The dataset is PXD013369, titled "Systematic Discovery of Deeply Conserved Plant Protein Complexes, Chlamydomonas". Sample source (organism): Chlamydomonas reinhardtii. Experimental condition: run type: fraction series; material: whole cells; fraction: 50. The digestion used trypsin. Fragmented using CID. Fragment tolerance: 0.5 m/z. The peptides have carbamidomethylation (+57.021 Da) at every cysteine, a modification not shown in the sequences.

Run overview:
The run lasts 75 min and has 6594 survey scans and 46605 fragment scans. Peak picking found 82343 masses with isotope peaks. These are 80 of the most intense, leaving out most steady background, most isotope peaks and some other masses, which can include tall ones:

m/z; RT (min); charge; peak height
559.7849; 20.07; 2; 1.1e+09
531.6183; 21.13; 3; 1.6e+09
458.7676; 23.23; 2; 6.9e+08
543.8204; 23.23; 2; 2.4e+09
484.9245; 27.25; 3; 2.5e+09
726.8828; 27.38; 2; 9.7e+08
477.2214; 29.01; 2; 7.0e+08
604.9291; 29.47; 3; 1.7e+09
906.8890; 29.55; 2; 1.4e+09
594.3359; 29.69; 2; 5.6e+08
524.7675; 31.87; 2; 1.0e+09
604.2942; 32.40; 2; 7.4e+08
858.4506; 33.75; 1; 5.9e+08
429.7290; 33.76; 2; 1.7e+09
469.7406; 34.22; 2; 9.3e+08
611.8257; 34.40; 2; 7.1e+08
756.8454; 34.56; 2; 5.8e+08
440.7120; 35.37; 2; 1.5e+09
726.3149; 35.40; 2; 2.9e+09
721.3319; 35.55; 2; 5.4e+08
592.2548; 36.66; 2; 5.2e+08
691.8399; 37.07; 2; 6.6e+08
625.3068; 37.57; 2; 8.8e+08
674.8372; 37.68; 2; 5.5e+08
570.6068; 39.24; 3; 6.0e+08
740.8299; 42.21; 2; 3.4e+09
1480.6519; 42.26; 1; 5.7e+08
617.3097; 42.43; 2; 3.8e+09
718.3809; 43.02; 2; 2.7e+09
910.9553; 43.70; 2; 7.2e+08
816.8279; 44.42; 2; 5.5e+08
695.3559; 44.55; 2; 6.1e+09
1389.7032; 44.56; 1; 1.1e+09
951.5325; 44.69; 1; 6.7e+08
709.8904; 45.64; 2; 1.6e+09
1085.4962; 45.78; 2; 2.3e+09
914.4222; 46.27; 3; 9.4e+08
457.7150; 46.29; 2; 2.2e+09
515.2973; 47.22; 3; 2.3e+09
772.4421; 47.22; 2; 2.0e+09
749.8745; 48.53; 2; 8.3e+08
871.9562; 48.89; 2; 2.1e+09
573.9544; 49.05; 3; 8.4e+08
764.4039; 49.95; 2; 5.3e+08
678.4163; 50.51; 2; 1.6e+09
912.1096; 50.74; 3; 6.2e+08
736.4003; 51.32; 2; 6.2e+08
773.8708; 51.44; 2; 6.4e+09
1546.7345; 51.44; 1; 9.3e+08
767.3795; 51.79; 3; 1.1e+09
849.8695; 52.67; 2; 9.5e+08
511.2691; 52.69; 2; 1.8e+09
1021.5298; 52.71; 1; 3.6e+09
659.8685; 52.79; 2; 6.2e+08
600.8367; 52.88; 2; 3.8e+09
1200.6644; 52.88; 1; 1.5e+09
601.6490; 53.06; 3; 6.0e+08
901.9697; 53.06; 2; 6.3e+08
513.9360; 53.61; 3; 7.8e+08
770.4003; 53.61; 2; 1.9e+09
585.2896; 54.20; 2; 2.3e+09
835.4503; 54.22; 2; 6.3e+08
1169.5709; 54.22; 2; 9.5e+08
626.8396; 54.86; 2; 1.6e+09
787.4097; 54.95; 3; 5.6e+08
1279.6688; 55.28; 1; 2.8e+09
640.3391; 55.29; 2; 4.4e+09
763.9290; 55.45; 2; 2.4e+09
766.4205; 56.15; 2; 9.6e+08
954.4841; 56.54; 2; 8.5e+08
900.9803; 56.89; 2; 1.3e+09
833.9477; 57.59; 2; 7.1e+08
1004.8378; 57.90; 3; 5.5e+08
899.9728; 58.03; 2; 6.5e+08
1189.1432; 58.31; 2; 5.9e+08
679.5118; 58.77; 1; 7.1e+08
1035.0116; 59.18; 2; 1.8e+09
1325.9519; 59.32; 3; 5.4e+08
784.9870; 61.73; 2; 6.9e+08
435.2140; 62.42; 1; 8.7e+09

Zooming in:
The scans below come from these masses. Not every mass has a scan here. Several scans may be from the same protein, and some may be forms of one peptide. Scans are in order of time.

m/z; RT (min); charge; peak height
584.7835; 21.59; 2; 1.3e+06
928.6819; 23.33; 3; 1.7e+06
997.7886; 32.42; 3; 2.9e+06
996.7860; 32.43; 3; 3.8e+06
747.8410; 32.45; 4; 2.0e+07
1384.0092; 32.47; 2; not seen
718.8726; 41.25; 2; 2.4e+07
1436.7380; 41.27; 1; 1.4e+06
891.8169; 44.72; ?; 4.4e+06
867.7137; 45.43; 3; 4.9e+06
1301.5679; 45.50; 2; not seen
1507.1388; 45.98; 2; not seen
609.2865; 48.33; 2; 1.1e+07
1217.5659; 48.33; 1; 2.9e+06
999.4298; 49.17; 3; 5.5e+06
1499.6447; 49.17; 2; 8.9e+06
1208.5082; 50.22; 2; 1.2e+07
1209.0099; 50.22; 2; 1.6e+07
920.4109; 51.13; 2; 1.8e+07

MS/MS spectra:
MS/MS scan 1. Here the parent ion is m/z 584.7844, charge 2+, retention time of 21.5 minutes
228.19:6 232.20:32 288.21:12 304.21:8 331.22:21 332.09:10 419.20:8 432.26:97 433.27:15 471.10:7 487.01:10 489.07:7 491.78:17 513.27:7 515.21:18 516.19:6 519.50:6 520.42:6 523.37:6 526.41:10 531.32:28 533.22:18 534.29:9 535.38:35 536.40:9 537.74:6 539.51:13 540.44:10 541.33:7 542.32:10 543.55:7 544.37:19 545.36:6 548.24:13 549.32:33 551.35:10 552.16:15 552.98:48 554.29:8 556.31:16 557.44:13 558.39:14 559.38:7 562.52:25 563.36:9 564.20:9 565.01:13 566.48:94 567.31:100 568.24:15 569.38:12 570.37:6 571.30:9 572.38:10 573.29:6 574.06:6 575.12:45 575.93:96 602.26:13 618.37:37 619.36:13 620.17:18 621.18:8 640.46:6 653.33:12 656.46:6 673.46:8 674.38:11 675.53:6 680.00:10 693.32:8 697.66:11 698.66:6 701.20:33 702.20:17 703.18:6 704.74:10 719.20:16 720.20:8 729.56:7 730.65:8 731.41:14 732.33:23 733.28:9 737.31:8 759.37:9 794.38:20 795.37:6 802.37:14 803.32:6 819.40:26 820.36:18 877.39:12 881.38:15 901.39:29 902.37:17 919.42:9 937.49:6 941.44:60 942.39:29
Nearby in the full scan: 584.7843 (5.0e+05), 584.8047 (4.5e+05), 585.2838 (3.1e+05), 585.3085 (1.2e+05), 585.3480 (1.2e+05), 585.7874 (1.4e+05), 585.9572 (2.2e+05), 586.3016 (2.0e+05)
Match: EGYSNSVTVGR [0.99]
Fragment assignments: 232.20: y2 | 331.22: y3 | 419.20: b4-H2O | 432.26: y4 | 433.27: y4 iso1 | 491.78: y9++ | 513.27: y5-H2O | 531.32: y5 | 533.22: b5-H2O | 575.93: parent-H2O++ | 618.37: y6 | 619.36: y6 iso1 | 732.33: y7 | 733.28: y7 iso1 | 737.31: b7 | 802.37: y8-NH3 | 803.32: y8-NH3 iso1 | 819.40: y8 | 919.42: b9-H2O | 937.49: b9

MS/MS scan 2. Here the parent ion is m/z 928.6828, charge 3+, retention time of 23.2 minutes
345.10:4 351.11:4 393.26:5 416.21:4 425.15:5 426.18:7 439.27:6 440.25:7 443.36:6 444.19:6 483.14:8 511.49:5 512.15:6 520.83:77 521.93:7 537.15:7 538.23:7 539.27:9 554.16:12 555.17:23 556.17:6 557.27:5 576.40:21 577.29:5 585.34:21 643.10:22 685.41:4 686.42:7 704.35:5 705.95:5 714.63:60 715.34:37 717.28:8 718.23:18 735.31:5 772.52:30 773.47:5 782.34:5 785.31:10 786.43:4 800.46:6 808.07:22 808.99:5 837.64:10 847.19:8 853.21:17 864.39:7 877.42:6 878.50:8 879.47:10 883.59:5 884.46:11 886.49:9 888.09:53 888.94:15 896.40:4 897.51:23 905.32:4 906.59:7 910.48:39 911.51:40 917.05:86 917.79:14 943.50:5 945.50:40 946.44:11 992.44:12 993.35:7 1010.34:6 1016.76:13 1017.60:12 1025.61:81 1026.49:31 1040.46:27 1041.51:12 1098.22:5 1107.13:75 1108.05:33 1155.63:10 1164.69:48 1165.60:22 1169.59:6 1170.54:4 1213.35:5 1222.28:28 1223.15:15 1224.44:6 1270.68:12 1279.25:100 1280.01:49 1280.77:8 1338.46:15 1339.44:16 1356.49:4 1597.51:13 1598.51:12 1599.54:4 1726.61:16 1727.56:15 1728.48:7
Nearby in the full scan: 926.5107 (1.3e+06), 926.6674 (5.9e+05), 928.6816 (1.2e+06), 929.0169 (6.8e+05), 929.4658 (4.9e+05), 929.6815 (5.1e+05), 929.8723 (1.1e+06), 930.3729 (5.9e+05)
Match: QVNDDYCDCADGSDEPGTAACHNGR [0.99]
Fragment assignments: 393.26: y7++ | 439.27: b4-H2O | 440.25: b4-NH3 | 483.14: y4 | 520.83: y10++ | 539.27: y16+++ | 554.16: b5-H2O | 555.17: b5-NH3 | 556.17: b5-NH3 iso1 | 585.34: y11++ | 643.10: y12++ or y5 | 686.42: y13++ | 714.63: y14++ or y6 | 717.28: b6-H2O | 718.23: b6-NH3 | 735.31: b6 | 772.52: y15++ | 785.31: y7 | 786.43: y7 iso1 | 808.07: y16++ | 853.21: y23+++ | 886.49: y8 | 888.09: y17++ | 943.50: y9 | 945.50: y18++ | 992.44: b8-H2O | 1010.34: b8 | 1025.61: y19++ | 1040.46: y10 | 1041.51: y10 iso1 | 1107.13: y20++ | 1155.63: y21-H2O++ | 1164.69: y21++ | 1169.59: y11 | 1222.28: y22++ | 1224.44: b10-NH3 | 1279.25: y23++ | 1338.46: b11-H2O | 1339.44: b11-NH3 | 1356.49: b11 | 1597.51: b14-H2O or y16-NH3 | 1726.61: b15-H2O | 1727.56: b15-H2O iso1

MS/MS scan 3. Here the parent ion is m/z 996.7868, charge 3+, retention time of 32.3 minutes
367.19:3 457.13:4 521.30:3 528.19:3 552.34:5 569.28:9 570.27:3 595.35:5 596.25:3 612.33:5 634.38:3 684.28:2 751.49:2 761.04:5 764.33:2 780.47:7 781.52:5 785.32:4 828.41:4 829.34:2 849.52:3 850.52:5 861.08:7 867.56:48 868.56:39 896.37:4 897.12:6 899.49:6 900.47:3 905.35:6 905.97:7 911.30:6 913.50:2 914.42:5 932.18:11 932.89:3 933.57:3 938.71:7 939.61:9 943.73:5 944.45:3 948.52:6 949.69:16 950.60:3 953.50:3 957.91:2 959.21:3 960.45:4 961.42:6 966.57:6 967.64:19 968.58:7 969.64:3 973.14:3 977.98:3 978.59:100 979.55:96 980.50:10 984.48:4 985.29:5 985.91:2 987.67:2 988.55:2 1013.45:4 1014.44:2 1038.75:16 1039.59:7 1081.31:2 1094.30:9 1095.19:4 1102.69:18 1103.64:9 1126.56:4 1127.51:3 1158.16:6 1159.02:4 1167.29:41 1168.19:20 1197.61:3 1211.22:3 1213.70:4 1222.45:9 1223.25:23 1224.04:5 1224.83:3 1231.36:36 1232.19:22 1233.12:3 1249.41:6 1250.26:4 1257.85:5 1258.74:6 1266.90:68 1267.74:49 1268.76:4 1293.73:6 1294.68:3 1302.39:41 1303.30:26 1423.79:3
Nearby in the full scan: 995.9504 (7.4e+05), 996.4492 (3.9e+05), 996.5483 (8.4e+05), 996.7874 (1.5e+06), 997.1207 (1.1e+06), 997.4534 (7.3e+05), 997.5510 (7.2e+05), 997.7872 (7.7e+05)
Match: AADQAAQEQAAAAAAEHQELNAGSDGHAER [0.99]
Fragment assignments: 457.13: b5 | 528.19: b6 | 569.28: y5 | 570.27: y5 iso1 | 684.28: y6 | 785.32: b8 | 828.41: y8 | 829.34: y8 iso1 | 867.56: b18++ | 899.49: y9 | 900.47: y9 iso1 | 913.50: b9 | 932.18: y18++ or b19++ | 949.69: y28+++ | 967.64: y19++ | 984.48: b10 | 1013.45: y10 | 1014.44: y10 iso1 | 1038.75: y21++ | 1102.69: y22++ | 1167.29: y23++ | 1197.61: b13 | 1222.45: y24-H2O++ or y24-NH3++ | 1231.36: y24++ | 1266.90: y25++ | 1302.39: y26++

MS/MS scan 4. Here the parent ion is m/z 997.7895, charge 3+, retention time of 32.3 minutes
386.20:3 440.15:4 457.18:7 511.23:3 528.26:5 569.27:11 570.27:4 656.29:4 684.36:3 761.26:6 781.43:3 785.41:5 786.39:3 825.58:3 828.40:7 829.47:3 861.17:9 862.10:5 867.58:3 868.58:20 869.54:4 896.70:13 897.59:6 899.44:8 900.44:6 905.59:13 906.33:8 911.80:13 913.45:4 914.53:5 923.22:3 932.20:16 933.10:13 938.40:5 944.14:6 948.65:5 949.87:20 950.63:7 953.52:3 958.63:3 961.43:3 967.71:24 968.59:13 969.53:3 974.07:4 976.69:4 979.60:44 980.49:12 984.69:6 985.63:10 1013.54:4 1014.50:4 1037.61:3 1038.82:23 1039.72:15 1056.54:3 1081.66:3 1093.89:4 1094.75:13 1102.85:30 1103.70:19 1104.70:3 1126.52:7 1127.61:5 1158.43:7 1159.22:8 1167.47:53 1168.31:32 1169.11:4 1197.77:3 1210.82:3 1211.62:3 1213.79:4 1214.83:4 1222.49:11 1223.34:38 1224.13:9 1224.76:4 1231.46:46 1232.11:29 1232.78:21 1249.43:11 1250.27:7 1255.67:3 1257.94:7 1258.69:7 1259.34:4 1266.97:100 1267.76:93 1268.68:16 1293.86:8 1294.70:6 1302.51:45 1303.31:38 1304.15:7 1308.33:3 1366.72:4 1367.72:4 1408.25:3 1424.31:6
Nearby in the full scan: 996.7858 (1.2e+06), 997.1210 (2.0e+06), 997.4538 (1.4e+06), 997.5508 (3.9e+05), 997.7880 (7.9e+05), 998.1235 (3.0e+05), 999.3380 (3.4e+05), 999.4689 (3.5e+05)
Match: AADQAAQEQAAAAAAEHQELN[+0.9840]AGSDGHAER as its M+2 isotope [0.65] or AADQAAQEQAAAAAAEHQ[+0.9840]ELNAGSDGHAER as its M+2 isotope [0.20] or another sequence or form [0.15]
Fragment assignments under the best match: 457.18: b5 | 511.23: b6-NH3 | 528.26: b6 | 569.27: y5 | 570.27: y5 iso1 | 656.29: b7 | 684.36: y6 | 785.41: b8 | 828.40: y8 | 829.47: y8 iso1 | 861.17: y16++ | 867.58: b18++ | 899.44: y9 | 911.80: y27+++ | 913.45: b9 | 932.20: b19++ | 949.87: y28+++ | 979.60: b20-H2O++ | 1038.82: y21++ | 1081.66: b22++ | 1102.85: y22++ | 1126.52: b12 | 1167.47: y23++ | 1231.46: y24++ | 1266.97: y25++ | 1302.51: y26++ | 1408.25: b29++ | 1424.31: y28++

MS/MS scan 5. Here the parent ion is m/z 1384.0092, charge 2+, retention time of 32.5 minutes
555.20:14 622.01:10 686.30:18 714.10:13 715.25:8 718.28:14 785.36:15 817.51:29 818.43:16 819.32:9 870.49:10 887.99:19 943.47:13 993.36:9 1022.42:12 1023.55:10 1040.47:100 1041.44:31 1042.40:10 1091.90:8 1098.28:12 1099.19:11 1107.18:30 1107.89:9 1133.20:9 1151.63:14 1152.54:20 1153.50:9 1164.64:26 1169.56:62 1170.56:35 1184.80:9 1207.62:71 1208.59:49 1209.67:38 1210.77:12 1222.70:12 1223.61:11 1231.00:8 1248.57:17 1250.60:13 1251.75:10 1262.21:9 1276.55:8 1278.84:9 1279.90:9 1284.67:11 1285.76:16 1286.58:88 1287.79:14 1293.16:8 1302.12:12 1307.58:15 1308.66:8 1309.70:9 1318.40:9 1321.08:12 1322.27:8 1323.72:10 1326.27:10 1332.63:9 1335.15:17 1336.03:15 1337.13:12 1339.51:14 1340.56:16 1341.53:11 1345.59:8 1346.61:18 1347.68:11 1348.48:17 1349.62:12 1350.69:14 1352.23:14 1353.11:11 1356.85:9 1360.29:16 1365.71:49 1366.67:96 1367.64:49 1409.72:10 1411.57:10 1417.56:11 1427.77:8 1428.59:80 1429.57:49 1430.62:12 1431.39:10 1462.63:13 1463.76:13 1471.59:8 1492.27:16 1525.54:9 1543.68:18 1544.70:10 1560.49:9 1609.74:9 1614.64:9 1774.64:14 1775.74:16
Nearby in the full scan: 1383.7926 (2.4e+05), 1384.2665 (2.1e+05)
Relative to scan 2, the neutral mass is about 17.02 Da lighter. The peaks in common include scan 2's y7, y9, y10, y11, y17++, y20++ and y21++. Shifted by that mass: scan 2's b6 to 718.28, b8 to 993.36, b11 to 1339.51.
Match: [-17.0265]-QVNDDYCDCADGSDEPGTAACHNGR [0.99]
Fragment assignments: 555.20: b5 | 718.28: b6 | 785.36: y7 | 887.99: y17++ | 943.47: y9 | 993.36: b8 | 1040.47: y10 | 1041.44: y10 iso1 | 1107.18: y20++ | 1152.54: y11-NH3 | 1164.64: y21++ | 1169.56: y11 | 1170.56: y11 iso1 | 1284.67: y12 | 1339.51: b11 | 1428.59: y14 | 1429.57: y14 iso1 | 1543.68: y15 | 1544.70: y15 iso1 | 1614.64: y16 | 1774.64: y17 | 1775.74: y17 iso1

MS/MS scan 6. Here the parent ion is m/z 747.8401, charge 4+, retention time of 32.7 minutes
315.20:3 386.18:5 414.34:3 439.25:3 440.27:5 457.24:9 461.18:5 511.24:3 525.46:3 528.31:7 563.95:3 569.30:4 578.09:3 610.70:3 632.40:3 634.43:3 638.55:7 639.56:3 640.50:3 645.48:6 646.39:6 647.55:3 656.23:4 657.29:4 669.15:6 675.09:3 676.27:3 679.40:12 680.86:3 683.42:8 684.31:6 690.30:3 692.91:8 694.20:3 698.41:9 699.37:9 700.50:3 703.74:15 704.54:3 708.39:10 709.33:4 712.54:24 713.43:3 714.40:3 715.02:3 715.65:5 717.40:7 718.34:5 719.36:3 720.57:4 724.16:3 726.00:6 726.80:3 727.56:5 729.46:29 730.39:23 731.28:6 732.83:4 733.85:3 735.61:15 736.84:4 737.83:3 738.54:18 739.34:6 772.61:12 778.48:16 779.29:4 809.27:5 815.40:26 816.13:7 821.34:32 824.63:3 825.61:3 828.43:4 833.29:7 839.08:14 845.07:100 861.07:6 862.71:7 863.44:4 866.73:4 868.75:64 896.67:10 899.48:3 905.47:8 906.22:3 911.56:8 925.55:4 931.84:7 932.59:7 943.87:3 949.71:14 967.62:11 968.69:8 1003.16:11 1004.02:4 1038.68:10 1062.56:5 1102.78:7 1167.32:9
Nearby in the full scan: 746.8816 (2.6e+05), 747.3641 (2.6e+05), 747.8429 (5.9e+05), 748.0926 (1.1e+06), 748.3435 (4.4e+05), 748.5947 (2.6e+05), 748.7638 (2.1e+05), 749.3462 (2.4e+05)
The same neutral mass as scan 3, at another charge and at about the same time. Recurring here: scan 3's b6, y5, y8, y9, y19++, y21++, y23++ and y28+++.
Match: AADQAAQEQAAAAAAEHQELNAGSDGHAER [0.99]
Fragment assignments: 457.24: b5 | 528.31: b6 | 569.30: y5 | 656.23: b7 | 778.48: y23+++ | 821.34: y24+++ | 828.43: y8 | 845.07: y25+++ | 868.75: y26+++ | 896.67: y17++ | 899.48: y9 | 949.71: y28+++ | 967.62: y19++ | 1003.16: y20++ | 1038.68: y21++ | 1167.32: y23++

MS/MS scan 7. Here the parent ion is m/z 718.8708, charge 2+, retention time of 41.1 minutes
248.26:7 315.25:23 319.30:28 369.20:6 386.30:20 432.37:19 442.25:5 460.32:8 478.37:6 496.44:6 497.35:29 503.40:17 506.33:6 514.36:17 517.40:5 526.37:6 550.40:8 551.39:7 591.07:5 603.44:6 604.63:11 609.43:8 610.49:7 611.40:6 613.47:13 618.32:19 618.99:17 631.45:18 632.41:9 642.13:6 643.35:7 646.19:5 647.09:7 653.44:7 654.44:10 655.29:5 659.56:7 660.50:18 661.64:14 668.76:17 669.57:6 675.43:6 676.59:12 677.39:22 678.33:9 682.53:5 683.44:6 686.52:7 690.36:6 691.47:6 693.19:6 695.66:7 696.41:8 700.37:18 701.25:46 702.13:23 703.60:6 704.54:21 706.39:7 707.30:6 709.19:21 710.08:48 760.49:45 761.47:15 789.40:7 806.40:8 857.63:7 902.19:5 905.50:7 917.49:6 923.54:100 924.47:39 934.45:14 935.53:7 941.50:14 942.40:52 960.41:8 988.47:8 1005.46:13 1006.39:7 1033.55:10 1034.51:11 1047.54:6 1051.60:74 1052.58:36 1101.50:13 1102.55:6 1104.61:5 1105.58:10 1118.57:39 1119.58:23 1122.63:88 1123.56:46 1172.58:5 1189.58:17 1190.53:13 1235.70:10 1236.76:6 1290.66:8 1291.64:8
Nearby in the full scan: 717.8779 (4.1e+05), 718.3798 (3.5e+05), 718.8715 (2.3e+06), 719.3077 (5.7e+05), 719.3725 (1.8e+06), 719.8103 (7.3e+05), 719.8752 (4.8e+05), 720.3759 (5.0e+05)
Match: SNIAQYEQALATK [0.99]
Fragment assignments: 248.26: y2 | 315.25: b3 | 319.30: y3 | 369.20: b4-NH3 | 386.30: b4 | 432.37: y4 | 496.44: b5-H2O | 497.35: b5-NH3 | 503.40: y5 | 514.36: b5 | 526.37: y9++ | 613.47: y6-H2O | 618.32: y11++ | 631.45: y6 | 632.41: y6 iso1 | 675.43: y12++ | 677.39: b6 | 678.33: b6 iso1 | 710.08: parent-H2O++ | 760.49: y7 | 761.47: y7 iso1 | 789.40: b7-NH3 | 806.40: b7 | 905.50: y8-H2O | 917.49: b8-NH3 | 923.54: y8 | 924.47: y8 iso1 | 934.45: b8 | 935.53: b8 iso1 | 988.47: b9-NH3 | 1005.46: b9 | 1006.39: b9 iso1 | 1033.55: y9-H2O | 1051.60: y9 | 1052.58: y9 iso1 | 1101.50: b10-NH3 | 1102.55: b10-NH3 iso1 | 1104.61: y10-H2O | 1105.58: y10-NH3 | 1118.57: b10 | 1119.58: b10 iso1 | 1122.63: y10 | 1123.56: y10 iso1 | 1172.58: b11-NH3 | 1189.58: b11 | 1190.53: b11 iso1 | 1235.70: y11 | 1236.76: y11 iso1 | 1290.66: b12

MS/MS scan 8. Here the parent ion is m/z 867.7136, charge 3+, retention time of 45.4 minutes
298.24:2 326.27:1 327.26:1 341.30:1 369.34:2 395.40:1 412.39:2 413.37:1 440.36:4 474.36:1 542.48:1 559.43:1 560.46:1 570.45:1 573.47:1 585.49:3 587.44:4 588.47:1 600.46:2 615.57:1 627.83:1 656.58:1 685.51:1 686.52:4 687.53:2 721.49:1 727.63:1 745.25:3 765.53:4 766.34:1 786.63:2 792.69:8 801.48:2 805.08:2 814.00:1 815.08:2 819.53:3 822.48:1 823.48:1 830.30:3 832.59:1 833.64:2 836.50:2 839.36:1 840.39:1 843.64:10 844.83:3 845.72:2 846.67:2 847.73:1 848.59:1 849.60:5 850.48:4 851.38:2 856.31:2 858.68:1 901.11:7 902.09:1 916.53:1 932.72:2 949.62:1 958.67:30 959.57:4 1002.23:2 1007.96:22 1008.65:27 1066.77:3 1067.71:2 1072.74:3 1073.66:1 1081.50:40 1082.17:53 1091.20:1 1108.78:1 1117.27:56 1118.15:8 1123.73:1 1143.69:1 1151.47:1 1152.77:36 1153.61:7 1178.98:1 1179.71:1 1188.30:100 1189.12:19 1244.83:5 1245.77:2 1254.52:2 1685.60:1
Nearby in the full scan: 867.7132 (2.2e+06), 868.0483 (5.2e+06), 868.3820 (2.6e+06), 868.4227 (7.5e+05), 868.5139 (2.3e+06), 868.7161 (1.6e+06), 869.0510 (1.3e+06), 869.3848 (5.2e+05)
Match: LLAAAFVDDGVCDCCDGSDEVKGK [0.99]
Fragment assignments: 440.36: b5 | 587.44: b6 | 588.47: b6 iso1 | 686.52: b7 | 765.53: y13++ | 792.69: y22+++ | 819.53: y8 | 830.30: y23+++ | 843.64: y15++ | 901.11: y16++ | 958.67: y17++ | 1007.96: y18++ | 1072.74: b11 | 1073.66: b11 iso1 | 1081.50: y19++ | 1117.27: y20++ | 1152.77: y21++ | 1188.30: y22++ | 1244.83: y23++

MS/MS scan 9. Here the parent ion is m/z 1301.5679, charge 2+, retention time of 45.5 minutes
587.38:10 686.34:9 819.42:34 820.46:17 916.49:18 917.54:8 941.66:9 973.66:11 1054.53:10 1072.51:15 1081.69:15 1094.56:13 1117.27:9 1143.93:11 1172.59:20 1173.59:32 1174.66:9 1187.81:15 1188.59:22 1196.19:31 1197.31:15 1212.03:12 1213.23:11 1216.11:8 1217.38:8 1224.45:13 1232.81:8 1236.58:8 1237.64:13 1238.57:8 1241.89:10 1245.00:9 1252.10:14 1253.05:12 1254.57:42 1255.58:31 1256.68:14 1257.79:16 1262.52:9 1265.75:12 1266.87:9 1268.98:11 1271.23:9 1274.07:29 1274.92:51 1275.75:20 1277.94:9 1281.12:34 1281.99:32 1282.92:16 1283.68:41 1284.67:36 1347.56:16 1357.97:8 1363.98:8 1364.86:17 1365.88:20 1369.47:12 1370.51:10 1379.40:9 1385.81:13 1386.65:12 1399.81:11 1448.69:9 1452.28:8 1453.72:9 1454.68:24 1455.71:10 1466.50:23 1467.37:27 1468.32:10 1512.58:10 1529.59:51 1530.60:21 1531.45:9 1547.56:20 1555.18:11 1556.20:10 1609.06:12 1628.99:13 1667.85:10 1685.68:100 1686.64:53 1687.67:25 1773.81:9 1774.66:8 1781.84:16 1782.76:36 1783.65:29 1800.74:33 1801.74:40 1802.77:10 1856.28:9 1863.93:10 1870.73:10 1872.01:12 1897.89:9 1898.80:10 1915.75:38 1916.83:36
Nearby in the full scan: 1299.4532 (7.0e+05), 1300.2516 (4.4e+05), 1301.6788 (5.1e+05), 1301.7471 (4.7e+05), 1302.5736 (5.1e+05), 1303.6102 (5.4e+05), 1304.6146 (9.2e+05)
Match: LLAAAFVDDGVCDCCDGSDEVKGK as its M+1 isotope [0.99]
Fragment assignments: 587.38: b6 | 686.34: b7 | 819.42: y8 | 820.46: y8 iso1 | 916.49: b9 | 917.54: b9 iso1 | 973.66: b10 | 1054.53: b11-H2O | 1072.51: b11 | 1081.69: y19++ | 1094.56: y10 | 1236.58: y11-H2O | 1254.57: y11 | 1255.58: y11 iso1 | 1347.56: b13 | 1369.47: y12 | 1370.51: y12 iso1 | 1512.58: y13-NH3 | 1529.59: y13 | 1530.60: y13 iso1 | 1685.68: y15 | 1686.64: y15 iso1 | 1782.76: b16 | 1800.74: y16 | 1801.74: y16 iso1 | 1915.75: y17 | 1916.83: y17 iso1

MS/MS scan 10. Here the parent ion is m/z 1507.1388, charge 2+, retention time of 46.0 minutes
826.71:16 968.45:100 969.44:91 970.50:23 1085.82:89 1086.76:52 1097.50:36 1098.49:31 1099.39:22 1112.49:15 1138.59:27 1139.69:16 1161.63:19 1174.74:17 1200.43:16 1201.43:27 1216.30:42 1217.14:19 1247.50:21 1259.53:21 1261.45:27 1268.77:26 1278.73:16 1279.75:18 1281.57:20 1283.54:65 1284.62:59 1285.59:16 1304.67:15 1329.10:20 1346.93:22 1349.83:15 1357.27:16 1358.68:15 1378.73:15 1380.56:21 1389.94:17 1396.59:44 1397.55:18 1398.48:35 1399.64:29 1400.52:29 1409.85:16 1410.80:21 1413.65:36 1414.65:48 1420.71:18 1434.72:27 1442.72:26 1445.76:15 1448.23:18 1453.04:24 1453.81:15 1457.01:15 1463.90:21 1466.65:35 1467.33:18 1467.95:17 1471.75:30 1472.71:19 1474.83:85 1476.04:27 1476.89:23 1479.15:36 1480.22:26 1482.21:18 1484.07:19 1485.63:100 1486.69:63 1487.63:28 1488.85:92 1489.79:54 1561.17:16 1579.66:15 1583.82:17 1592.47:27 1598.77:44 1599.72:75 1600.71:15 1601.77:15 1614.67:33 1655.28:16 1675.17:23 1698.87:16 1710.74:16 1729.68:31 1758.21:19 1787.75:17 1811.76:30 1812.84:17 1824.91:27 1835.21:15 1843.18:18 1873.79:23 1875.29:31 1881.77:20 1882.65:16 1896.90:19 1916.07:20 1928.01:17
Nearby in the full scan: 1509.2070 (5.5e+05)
Match: SFTVAM[+15.9949]SCGN[+0.9840]ENVLSDGEEPATCAYSAK as its M+1 isotope [0.50] or SFTVAM[+15.9949]SCGNEN[+0.9840]VLSDGEEPATCAYSAK as its M+1 isotope [0.30] or SFTVAM[+15.9949]SCGNENVLSDGEEPATCAYSAK as its M+2 isotope [0.10]
Fragment assignments under the best match: 968.45: y9 | 1097.50: y10 | 1098.49: y10 iso1 | 1201.43: b11 | 1283.54: y12 | 1284.62: y12 iso1 | 1380.56: y13-H2O or y26-H2O++ | 1396.59: b13-H2O | 1398.48: y13 | 1399.64: y13 iso1 | 1414.65: b13 | 1485.63: y14 | 1486.69: y14 iso1 | 1598.77: y15 | 1614.67: b15 | 1729.68: b16 | 1811.76: y17 | 1812.84: y17 iso1

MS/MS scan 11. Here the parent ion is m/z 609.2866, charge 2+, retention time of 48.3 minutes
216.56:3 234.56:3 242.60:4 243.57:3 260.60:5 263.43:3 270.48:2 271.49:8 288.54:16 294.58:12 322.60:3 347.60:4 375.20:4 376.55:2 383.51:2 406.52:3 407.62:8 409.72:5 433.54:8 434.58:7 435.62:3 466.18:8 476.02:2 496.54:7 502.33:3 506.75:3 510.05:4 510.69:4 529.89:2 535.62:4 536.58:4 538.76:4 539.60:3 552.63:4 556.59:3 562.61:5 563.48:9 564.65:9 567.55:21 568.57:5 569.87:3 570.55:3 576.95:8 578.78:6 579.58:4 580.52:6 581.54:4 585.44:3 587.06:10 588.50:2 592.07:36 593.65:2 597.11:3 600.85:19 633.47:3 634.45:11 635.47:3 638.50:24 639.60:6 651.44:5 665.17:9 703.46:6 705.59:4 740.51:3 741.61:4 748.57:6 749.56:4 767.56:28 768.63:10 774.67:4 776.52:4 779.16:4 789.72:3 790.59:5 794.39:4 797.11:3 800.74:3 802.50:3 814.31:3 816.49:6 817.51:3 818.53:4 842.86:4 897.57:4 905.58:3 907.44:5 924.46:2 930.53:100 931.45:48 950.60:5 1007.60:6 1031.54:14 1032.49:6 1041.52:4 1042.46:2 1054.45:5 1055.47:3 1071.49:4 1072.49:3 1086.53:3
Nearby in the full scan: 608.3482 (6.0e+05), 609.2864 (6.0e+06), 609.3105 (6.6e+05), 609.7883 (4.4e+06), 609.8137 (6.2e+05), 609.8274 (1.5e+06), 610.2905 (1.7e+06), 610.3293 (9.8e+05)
Match: WTYEACIFK [0.99]
Fragment assignments: 288.54: b2 | 294.58: y2 | 407.62: y3 | 433.54: b3-H2O | 466.18: y7++ | 567.55: y4 | 568.57: y4 iso1 | 580.52: b4 | 633.47: b5-H2O | 638.50: y5 | 639.60: y5 iso1 | 651.44: b5 | 767.56: y6 | 768.63: y6 iso1 | 930.53: y7 | 931.45: y7 iso1 | 1031.54: y8 | 1032.49: y8 iso1

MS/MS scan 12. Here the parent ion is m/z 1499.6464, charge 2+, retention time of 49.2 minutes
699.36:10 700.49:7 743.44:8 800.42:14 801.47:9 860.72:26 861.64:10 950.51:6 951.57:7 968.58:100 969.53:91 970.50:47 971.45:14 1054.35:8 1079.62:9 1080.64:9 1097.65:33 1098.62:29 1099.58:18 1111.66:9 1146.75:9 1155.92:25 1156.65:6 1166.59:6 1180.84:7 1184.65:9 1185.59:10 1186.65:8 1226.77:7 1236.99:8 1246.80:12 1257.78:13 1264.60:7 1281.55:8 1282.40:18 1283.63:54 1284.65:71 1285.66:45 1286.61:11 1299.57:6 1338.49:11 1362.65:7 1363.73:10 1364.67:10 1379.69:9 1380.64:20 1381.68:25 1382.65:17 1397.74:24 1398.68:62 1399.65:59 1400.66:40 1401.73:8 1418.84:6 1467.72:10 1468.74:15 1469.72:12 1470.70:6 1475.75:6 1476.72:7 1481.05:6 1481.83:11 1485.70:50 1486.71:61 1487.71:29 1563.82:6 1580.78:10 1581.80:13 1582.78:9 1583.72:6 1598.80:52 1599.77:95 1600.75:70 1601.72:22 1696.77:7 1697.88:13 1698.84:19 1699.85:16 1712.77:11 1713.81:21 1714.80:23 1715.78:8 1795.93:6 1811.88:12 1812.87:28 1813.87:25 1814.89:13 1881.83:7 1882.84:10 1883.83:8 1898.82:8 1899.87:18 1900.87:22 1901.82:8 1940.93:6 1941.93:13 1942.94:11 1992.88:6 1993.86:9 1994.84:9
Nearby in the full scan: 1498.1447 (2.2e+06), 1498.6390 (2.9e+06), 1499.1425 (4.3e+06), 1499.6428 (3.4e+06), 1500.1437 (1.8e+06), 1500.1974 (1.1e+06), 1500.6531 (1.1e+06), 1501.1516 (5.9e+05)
Match: SFTVAMSCGNENVLSDGEEPATCAYSAK as its M+3 isotope [0.85] or another sequence or form [0.15]
Fragment assignments: 699.36: y6 | 743.44: y14++ | 800.42: y7 | 801.47: y7 iso1 | 950.51: y9-H2O | 951.57: y9-NH3 | 968.58: y9 | 1079.62: y10-H2O | 1097.65: y10 | 1098.62: y10 iso1 | 1156.65: a11 | 1166.59: b11-H2O | 1184.65: b11 | 1226.77: y11 | 1281.55: b12-NH3 | 1283.63: y12 | 1379.69: b13-H2O | 1380.64: b13-NH3 or y13-H2O | 1397.74: b13 | 1398.68: y13 | 1399.65: y13 iso1 | 1467.72: y14-H2O | 1485.70: y14 | 1580.78: b15-NH3 or y15-H2O | 1581.80: y15-NH3 | 1582.78: y15-NH3 iso1 | 1598.80: y15 | 1697.88: y16 | 1712.77: b16 | 1811.88: y17 | 1881.83: b18-NH3 | 1882.84: b18-NH3 iso1 | 1898.82: b18 | 1940.93: y18

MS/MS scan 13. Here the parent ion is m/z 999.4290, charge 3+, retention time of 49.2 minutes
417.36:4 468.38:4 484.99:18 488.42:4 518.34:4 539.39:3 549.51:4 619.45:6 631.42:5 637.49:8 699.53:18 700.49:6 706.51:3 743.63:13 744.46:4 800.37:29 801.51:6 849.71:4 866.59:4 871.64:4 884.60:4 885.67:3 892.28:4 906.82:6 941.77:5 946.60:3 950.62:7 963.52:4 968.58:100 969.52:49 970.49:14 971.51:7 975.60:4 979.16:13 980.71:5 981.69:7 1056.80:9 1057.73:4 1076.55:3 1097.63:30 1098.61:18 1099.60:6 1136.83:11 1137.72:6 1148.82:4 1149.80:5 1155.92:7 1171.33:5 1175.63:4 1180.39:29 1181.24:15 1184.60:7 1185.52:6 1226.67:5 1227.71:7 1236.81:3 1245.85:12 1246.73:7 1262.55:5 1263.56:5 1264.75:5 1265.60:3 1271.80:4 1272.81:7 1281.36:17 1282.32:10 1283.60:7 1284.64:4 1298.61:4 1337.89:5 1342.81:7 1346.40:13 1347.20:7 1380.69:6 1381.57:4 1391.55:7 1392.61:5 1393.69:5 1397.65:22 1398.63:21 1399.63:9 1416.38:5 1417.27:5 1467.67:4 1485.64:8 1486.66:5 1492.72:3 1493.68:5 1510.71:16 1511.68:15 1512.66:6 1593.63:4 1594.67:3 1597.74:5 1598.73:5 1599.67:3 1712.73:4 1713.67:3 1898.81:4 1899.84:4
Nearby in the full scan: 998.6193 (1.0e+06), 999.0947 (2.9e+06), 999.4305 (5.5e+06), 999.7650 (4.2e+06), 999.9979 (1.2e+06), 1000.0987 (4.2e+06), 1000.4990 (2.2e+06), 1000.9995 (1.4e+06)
Match: SFTVAMSCGNENVLSDGEEPATCAYSAK as its M+1 isotope [0.95]
Fragment assignments: 417.36: b4-H2O | 468.38: y4 | 484.99: y9++ | 539.39: y5 | 619.45: b6-H2O | 637.49: b6 | 699.53: y6 or b13++ | 743.63: y14++ | 800.37: y7 | 801.51: y7 iso1 | 871.64: y8 | 884.60: b8 | 968.58: y9 | 969.52: y9 iso1 | 1056.80: y20++ | 1097.63: y10 | 1136.83: y21++ | 1180.39: y22++ | 1184.60: b11 | 1185.52: b11 iso1 | 1226.67: y11 | 1245.85: y23++ | 1281.36: y24++ | 1283.60: y12 | 1284.64: y12 iso1 | 1298.61: b12 | 1346.40: b25++ | 1397.65: b13 | 1485.64: y14 | 1486.66: y14 iso1 | 1510.71: b14 | 1511.68: b14 iso1 | 1597.74: b15 | 1598.73: y15 | 1599.67: y15 iso1 | 1712.73: b16 | 1713.67: b16 iso1 | 1898.81: b18 | 1899.84: b18 iso1

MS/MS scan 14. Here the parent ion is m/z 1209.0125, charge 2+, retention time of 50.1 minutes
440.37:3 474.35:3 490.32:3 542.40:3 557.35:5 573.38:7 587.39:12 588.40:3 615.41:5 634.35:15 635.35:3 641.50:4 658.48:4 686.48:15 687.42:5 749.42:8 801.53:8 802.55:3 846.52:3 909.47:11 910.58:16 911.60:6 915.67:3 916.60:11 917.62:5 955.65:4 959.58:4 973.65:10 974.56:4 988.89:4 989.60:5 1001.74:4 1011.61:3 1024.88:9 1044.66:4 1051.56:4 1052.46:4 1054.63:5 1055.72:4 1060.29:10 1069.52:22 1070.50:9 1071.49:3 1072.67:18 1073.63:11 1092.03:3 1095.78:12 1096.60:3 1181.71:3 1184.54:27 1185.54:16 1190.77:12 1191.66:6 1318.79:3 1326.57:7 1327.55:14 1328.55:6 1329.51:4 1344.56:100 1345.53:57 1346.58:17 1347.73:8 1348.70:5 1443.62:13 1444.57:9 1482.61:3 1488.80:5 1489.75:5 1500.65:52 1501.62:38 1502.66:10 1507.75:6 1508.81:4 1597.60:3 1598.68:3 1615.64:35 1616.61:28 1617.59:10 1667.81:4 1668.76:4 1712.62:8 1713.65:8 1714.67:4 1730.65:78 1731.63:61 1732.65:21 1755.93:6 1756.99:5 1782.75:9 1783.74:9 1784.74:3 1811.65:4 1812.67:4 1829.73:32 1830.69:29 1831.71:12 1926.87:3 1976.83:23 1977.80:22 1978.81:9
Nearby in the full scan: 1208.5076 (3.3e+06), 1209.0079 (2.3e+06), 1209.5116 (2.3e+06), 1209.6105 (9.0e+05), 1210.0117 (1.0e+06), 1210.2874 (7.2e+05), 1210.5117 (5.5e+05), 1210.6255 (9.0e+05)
Match: LLAAAFVDDGVCDCCDGSDEVK as its M+1 isotope [0.99]
Fragment assignments: 440.37: b5 | 490.32: y4 | 587.39: b6 | 588.40: b6 iso1 | 634.35: y6 | 635.35: y6 iso1 | 658.48: a7 | 686.48: b7 | 687.42: b7 iso1 | 749.42: y7 | 801.53: b8 | 802.55: b8 iso1 | 909.47: y8 | 916.60: b9 | 917.62: b9 iso1 | 955.65: b10-H2O | 973.65: b10 | 974.56: b10 iso1 | 1044.66: a11 | 1052.46: y9-NH3 | 1054.63: b11-H2O | 1055.72: b11-H2O iso1 | 1060.29: y19++ | 1069.52: y9 | 1070.50: y9 iso1 | 1072.67: b11 | 1073.63: b11 iso1 | 1095.78: y20++ | 1184.54: y10 | 1185.54: y10 iso1 | 1326.57: y11-H2O | 1327.55: y11-NH3 | 1328.55: y11-NH3 iso1 | 1344.56: y11 | 1345.53: y11 iso1 | 1347.73: b13 | 1348.70: b13 iso1 | 1443.62: y12 | 1444.57: y12 iso1 | 1482.61: y13-H2O | 1500.65: y13 | 1501.62: y13 iso1 | 1507.75: b14 | 1508.81: b14 iso1 | 1597.60: y14-H2O | 1615.64: y14 | 1616.61: y14 iso1 | 1667.81: b15 | 1668.76: b15 iso1 | 1712.62: y15-H2O | 1730.65: y15 | 1731.63: y15 iso1 | 1782.75: b16 | 1783.74: b16 iso1 | 1811.65: y16-H2O | 1812.67: y16-NH3 | 1829.73: y16 | 1830.69: y16 iso1 | 1926.87: b18 | 1976.83: y17 | 1977.80: y17 iso1

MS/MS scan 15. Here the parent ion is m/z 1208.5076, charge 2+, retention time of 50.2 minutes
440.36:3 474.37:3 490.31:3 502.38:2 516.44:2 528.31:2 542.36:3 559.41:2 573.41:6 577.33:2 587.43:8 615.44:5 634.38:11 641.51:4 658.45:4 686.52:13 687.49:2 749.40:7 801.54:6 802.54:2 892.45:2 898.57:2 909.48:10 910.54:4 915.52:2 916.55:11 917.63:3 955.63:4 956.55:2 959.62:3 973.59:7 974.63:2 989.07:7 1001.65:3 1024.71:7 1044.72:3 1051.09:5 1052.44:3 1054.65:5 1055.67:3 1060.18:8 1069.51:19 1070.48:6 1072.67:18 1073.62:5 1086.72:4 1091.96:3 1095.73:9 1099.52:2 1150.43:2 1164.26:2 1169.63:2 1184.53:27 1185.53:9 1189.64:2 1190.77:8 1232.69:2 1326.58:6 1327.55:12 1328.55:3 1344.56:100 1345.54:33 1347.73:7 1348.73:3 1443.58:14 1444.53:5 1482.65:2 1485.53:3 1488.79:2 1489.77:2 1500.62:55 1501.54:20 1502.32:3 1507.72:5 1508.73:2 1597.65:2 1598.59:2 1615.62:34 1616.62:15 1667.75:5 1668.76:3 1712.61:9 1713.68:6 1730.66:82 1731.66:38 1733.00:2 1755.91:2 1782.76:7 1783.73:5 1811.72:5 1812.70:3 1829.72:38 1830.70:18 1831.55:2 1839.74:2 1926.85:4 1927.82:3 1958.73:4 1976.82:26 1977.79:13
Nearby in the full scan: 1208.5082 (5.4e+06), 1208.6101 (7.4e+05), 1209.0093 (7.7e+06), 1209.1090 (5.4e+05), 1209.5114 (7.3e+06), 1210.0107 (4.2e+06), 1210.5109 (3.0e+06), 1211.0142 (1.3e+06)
Against scan 8, the neutral mass is about 185.12 Da lighter. Recurring here: scan 8's b5, b6, b7 and b11. Shifted by that mass, divided by the ion's charge: that scan's y8 to 634.38 (y6 here), y18++ to 915.52 (y16++ here), y19++ to 989.07 (y17++ here), y21++ to 1060.18 (y19++ here), y22++ to 1095.73 (y20++ here).
Match: LLAAAFVDDGVCDCCDGSDEVK [0.99]
Fragment assignments: 440.36: b5 | 490.31: y4 | 577.33: y5 | 587.43: b6 | 634.38: y6 | 658.45: a7 | 686.52: b7 | 687.49: b7 iso1 | 749.40: y7 | 801.54: b8 | 802.54: b8 iso1 | 892.45: y8-NH3 | 898.57: b9-H2O | 909.48: y8 | 910.54: y8 iso1 | 915.52: y16++ | 916.55: b9 | 917.63: b9 iso1 | 955.63: b10-H2O | 973.59: b10 | 974.63: b10 iso1 | 989.07: y17++ | 1044.72: a11 | 1052.44: y9-NH3 | 1054.65: b11-H2O | 1055.67: b11-H2O iso1 | 1060.18: y19++ | 1069.51: y9 | 1070.48: y9 iso1 | 1072.67: b11 | 1073.62: b11 iso1 | 1095.73: y20++ | 1184.53: y10 | 1185.53: y10 iso1 | 1232.69: b12 | 1326.58: y11-H2O | 1327.55: y11-NH3 | 1328.55: y11-NH3 iso1 | 1344.56: y11 | 1345.54: y11 iso1 | 1347.73: b13 | 1348.73: b13 iso1 | 1443.58: y12 | 1444.53: y12 iso1 | 1482.65: y13-H2O | 1489.77: b14-H2O | 1500.62: y13 | 1501.54: y13 iso1 | 1507.72: b14 | 1508.73: b14 iso1 | 1597.65: y14-H2O | 1615.62: y14 | 1616.62: y14 iso1 | 1667.75: b15 | 1668.76: b15 iso1 | 1712.61: y15-H2O | 1730.66: y15 | 1731.66: y15 iso1 | 1782.76: b16 | 1783.73: b16 iso1 | 1829.72: y16 | 1830.70: y16 iso1 | 1839.74: b17 | 1926.85: b18 | 1927.82: b18 iso1 | 1958.73: y17-H2O | 1976.82: y17 | 1977.79: y17 iso1

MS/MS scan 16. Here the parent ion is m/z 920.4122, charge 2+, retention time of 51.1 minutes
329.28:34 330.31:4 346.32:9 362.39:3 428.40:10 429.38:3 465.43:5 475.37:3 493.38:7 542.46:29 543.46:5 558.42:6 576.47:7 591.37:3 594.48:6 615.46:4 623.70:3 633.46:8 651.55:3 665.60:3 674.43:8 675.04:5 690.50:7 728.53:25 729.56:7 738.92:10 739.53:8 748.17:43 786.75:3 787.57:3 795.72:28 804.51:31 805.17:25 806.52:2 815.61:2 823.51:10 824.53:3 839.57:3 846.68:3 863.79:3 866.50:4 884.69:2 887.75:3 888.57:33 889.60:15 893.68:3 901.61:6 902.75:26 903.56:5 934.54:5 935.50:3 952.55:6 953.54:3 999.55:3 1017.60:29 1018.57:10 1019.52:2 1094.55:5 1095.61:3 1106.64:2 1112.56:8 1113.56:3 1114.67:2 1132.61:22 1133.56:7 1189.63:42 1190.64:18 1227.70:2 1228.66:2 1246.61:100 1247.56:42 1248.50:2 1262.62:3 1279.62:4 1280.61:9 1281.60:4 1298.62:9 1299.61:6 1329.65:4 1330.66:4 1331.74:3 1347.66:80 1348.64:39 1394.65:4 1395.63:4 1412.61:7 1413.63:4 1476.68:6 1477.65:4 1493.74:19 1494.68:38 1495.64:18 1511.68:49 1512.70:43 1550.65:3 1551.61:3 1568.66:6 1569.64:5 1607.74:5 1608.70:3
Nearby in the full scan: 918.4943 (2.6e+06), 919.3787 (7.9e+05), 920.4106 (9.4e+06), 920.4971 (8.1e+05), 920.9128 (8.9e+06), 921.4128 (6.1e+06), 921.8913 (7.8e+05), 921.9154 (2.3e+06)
Match: TMLFTGGDECWNVGPR [0.99]
Fragment assignments: 329.28: y3 | 346.32: b3 | 428.40: y4 | 429.38: y4 iso1 | 465.43: a4 | 475.37: b4-H2O | 493.38: b4 | 542.46: y5 | 543.46: y5 iso1 | 576.47: b5-H2O | 594.48: b5 | 633.46: b6-H2O | 651.55: b6 | 674.43: y12++ | 690.50: b7-H2O | 728.53: y6 | 729.56: y6 iso1 | 738.92: y13-H2O++ | 748.17: y13++ | 795.72: y14-H2O++ | 804.51: y14++ | 823.51: b8 | 824.53: b8 iso1 | 888.57: y7 | 889.60: y7 iso1 | 934.54: b9-H2O | 935.50: b9-H2O iso1 | 952.55: b9 | 953.54: b9 iso1 | 999.55: y8-H2O | 1017.60: y8 | 1018.57: y8 iso1 | 1094.55: b10-H2O | 1095.61: b10-H2O iso1 | 1112.56: b10 | 1113.56: b10 iso1 | 1132.61: y9 | 1133.56: y9 iso1 | 1189.63: y10 | 1190.64: y10 iso1 | 1228.66: y11-H2O | 1246.61: y11 | 1247.56: y11 iso1 | 1280.61: b11-H2O | 1281.60: b11-H2O iso1 | 1298.62: b11 | 1299.61: b11 iso1 | 1329.65: y12-H2O | 1330.66: y12-NH3 | 1331.74: y12-NH3 iso1 | 1347.66: y12 | 1348.64: y12 iso1 | 1394.65: b12-H2O | 1395.63: b12-NH3 | 1412.61: b12 | 1413.63: b12 iso1 | 1476.68: y13-H2O | 1493.74: b13-H2O | 1494.68: y13 | 1495.64: y13 iso1 | 1511.68: b13 | 1512.70: b13 iso1

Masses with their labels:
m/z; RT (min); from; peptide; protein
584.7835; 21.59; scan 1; EGYSNSVTVGR; Glucosidase 2 subunit beta (A0A2K3CQK9)
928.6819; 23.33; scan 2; QVNDDYCDCADGSDEPGTAACHNGR; Glucosidase 2 subunit beta (A0A2K3CQK9)
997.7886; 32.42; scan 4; AADQAAQEQAAAAAAEHQELN[+0.9840]AGSDGHAER as its M+2 isotope (uncertain); Glucosidase 2 subunit beta (A0A2K3CQK9)
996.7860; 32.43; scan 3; AADQAAQEQAAAAAAEHQELNAGSDGHAER; Glucosidase 2 subunit beta (A0A2K3CQK9)
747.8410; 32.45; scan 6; AADQAAQEQAAAAAAEHQELNAGSDGHAER; Glucosidase 2 subunit beta (A0A2K3CQK9)
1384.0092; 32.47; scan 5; [-17.0265]-QVNDDYCDCADGSDEPGTAACHNGR; Glucosidase 2 subunit beta (A0A2K3CQK9)
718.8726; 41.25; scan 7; SNIAQYEQALATK; Glucosidase 2 subunit beta (A0A2K3CQK9)
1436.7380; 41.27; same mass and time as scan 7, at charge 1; SNIAQYEQALATK; Glucosidase 2 subunit beta (A0A2K3CQK9)
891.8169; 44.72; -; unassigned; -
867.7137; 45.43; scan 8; LLAAAFVDDGVCDCCDGSDEVKGK; Glucosidase 2 subunit beta (A0A2K3CQK9)
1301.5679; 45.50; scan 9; LLAAAFVDDGVCDCCDGSDEVKGK as its M+1 isotope; Glucosidase 2 subunit beta (A0A2K3CQK9)
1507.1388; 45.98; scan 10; SFTVAM[+15.9949]SCGN[+0.9840]ENVLSDGEEPATCAYSAK as its M+1 isotope (uncertain); Glucosidase 2 subunit beta (A0A2K3CQK9)
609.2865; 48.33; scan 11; WTYEACIFK; Glucosidase 2 subunit beta (A0A2K3CQK9)
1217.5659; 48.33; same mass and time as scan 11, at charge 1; WTYEACIFK; Glucosidase 2 subunit beta (A0A2K3CQK9)
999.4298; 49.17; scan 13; SFTVAMSCGNENVLSDGEEPATCAYSAK as its M+1 isotope; Glucosidase 2 subunit beta (A0A2K3CQK9)
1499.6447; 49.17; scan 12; SFTVAMSCGNENVLSDGEEPATCAYSAK as its M+3 isotope; Glucosidase 2 subunit beta (A0A2K3CQK9)
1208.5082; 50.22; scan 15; LLAAAFVDDGVCDCCDGSDEVK; Glucosidase 2 subunit beta (A0A2K3CQK9)
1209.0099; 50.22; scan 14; LLAAAFVDDGVCDCCDGSDEVK as its M+1 isotope; Glucosidase 2 subunit beta (A0A2K3CQK9)
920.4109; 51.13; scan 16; TMLFTGGDECWNVGPR; Glucosidase 2 subunit beta (A0A2K3CQK9)

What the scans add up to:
- Scans 1, 2, 3, 4, 5, 6, 7, 8, 9, 10, 11, 12, 13, 14, 15 and 16: 9 peptides of Glucosidase 2 subunit beta (CHLRE_17g725350v5, A0A2K3CQK9). These scans cover residues 54-78, 90-113, 131-143, 201-230, 478-486, 492-502 and 512-555 of its 593 residues.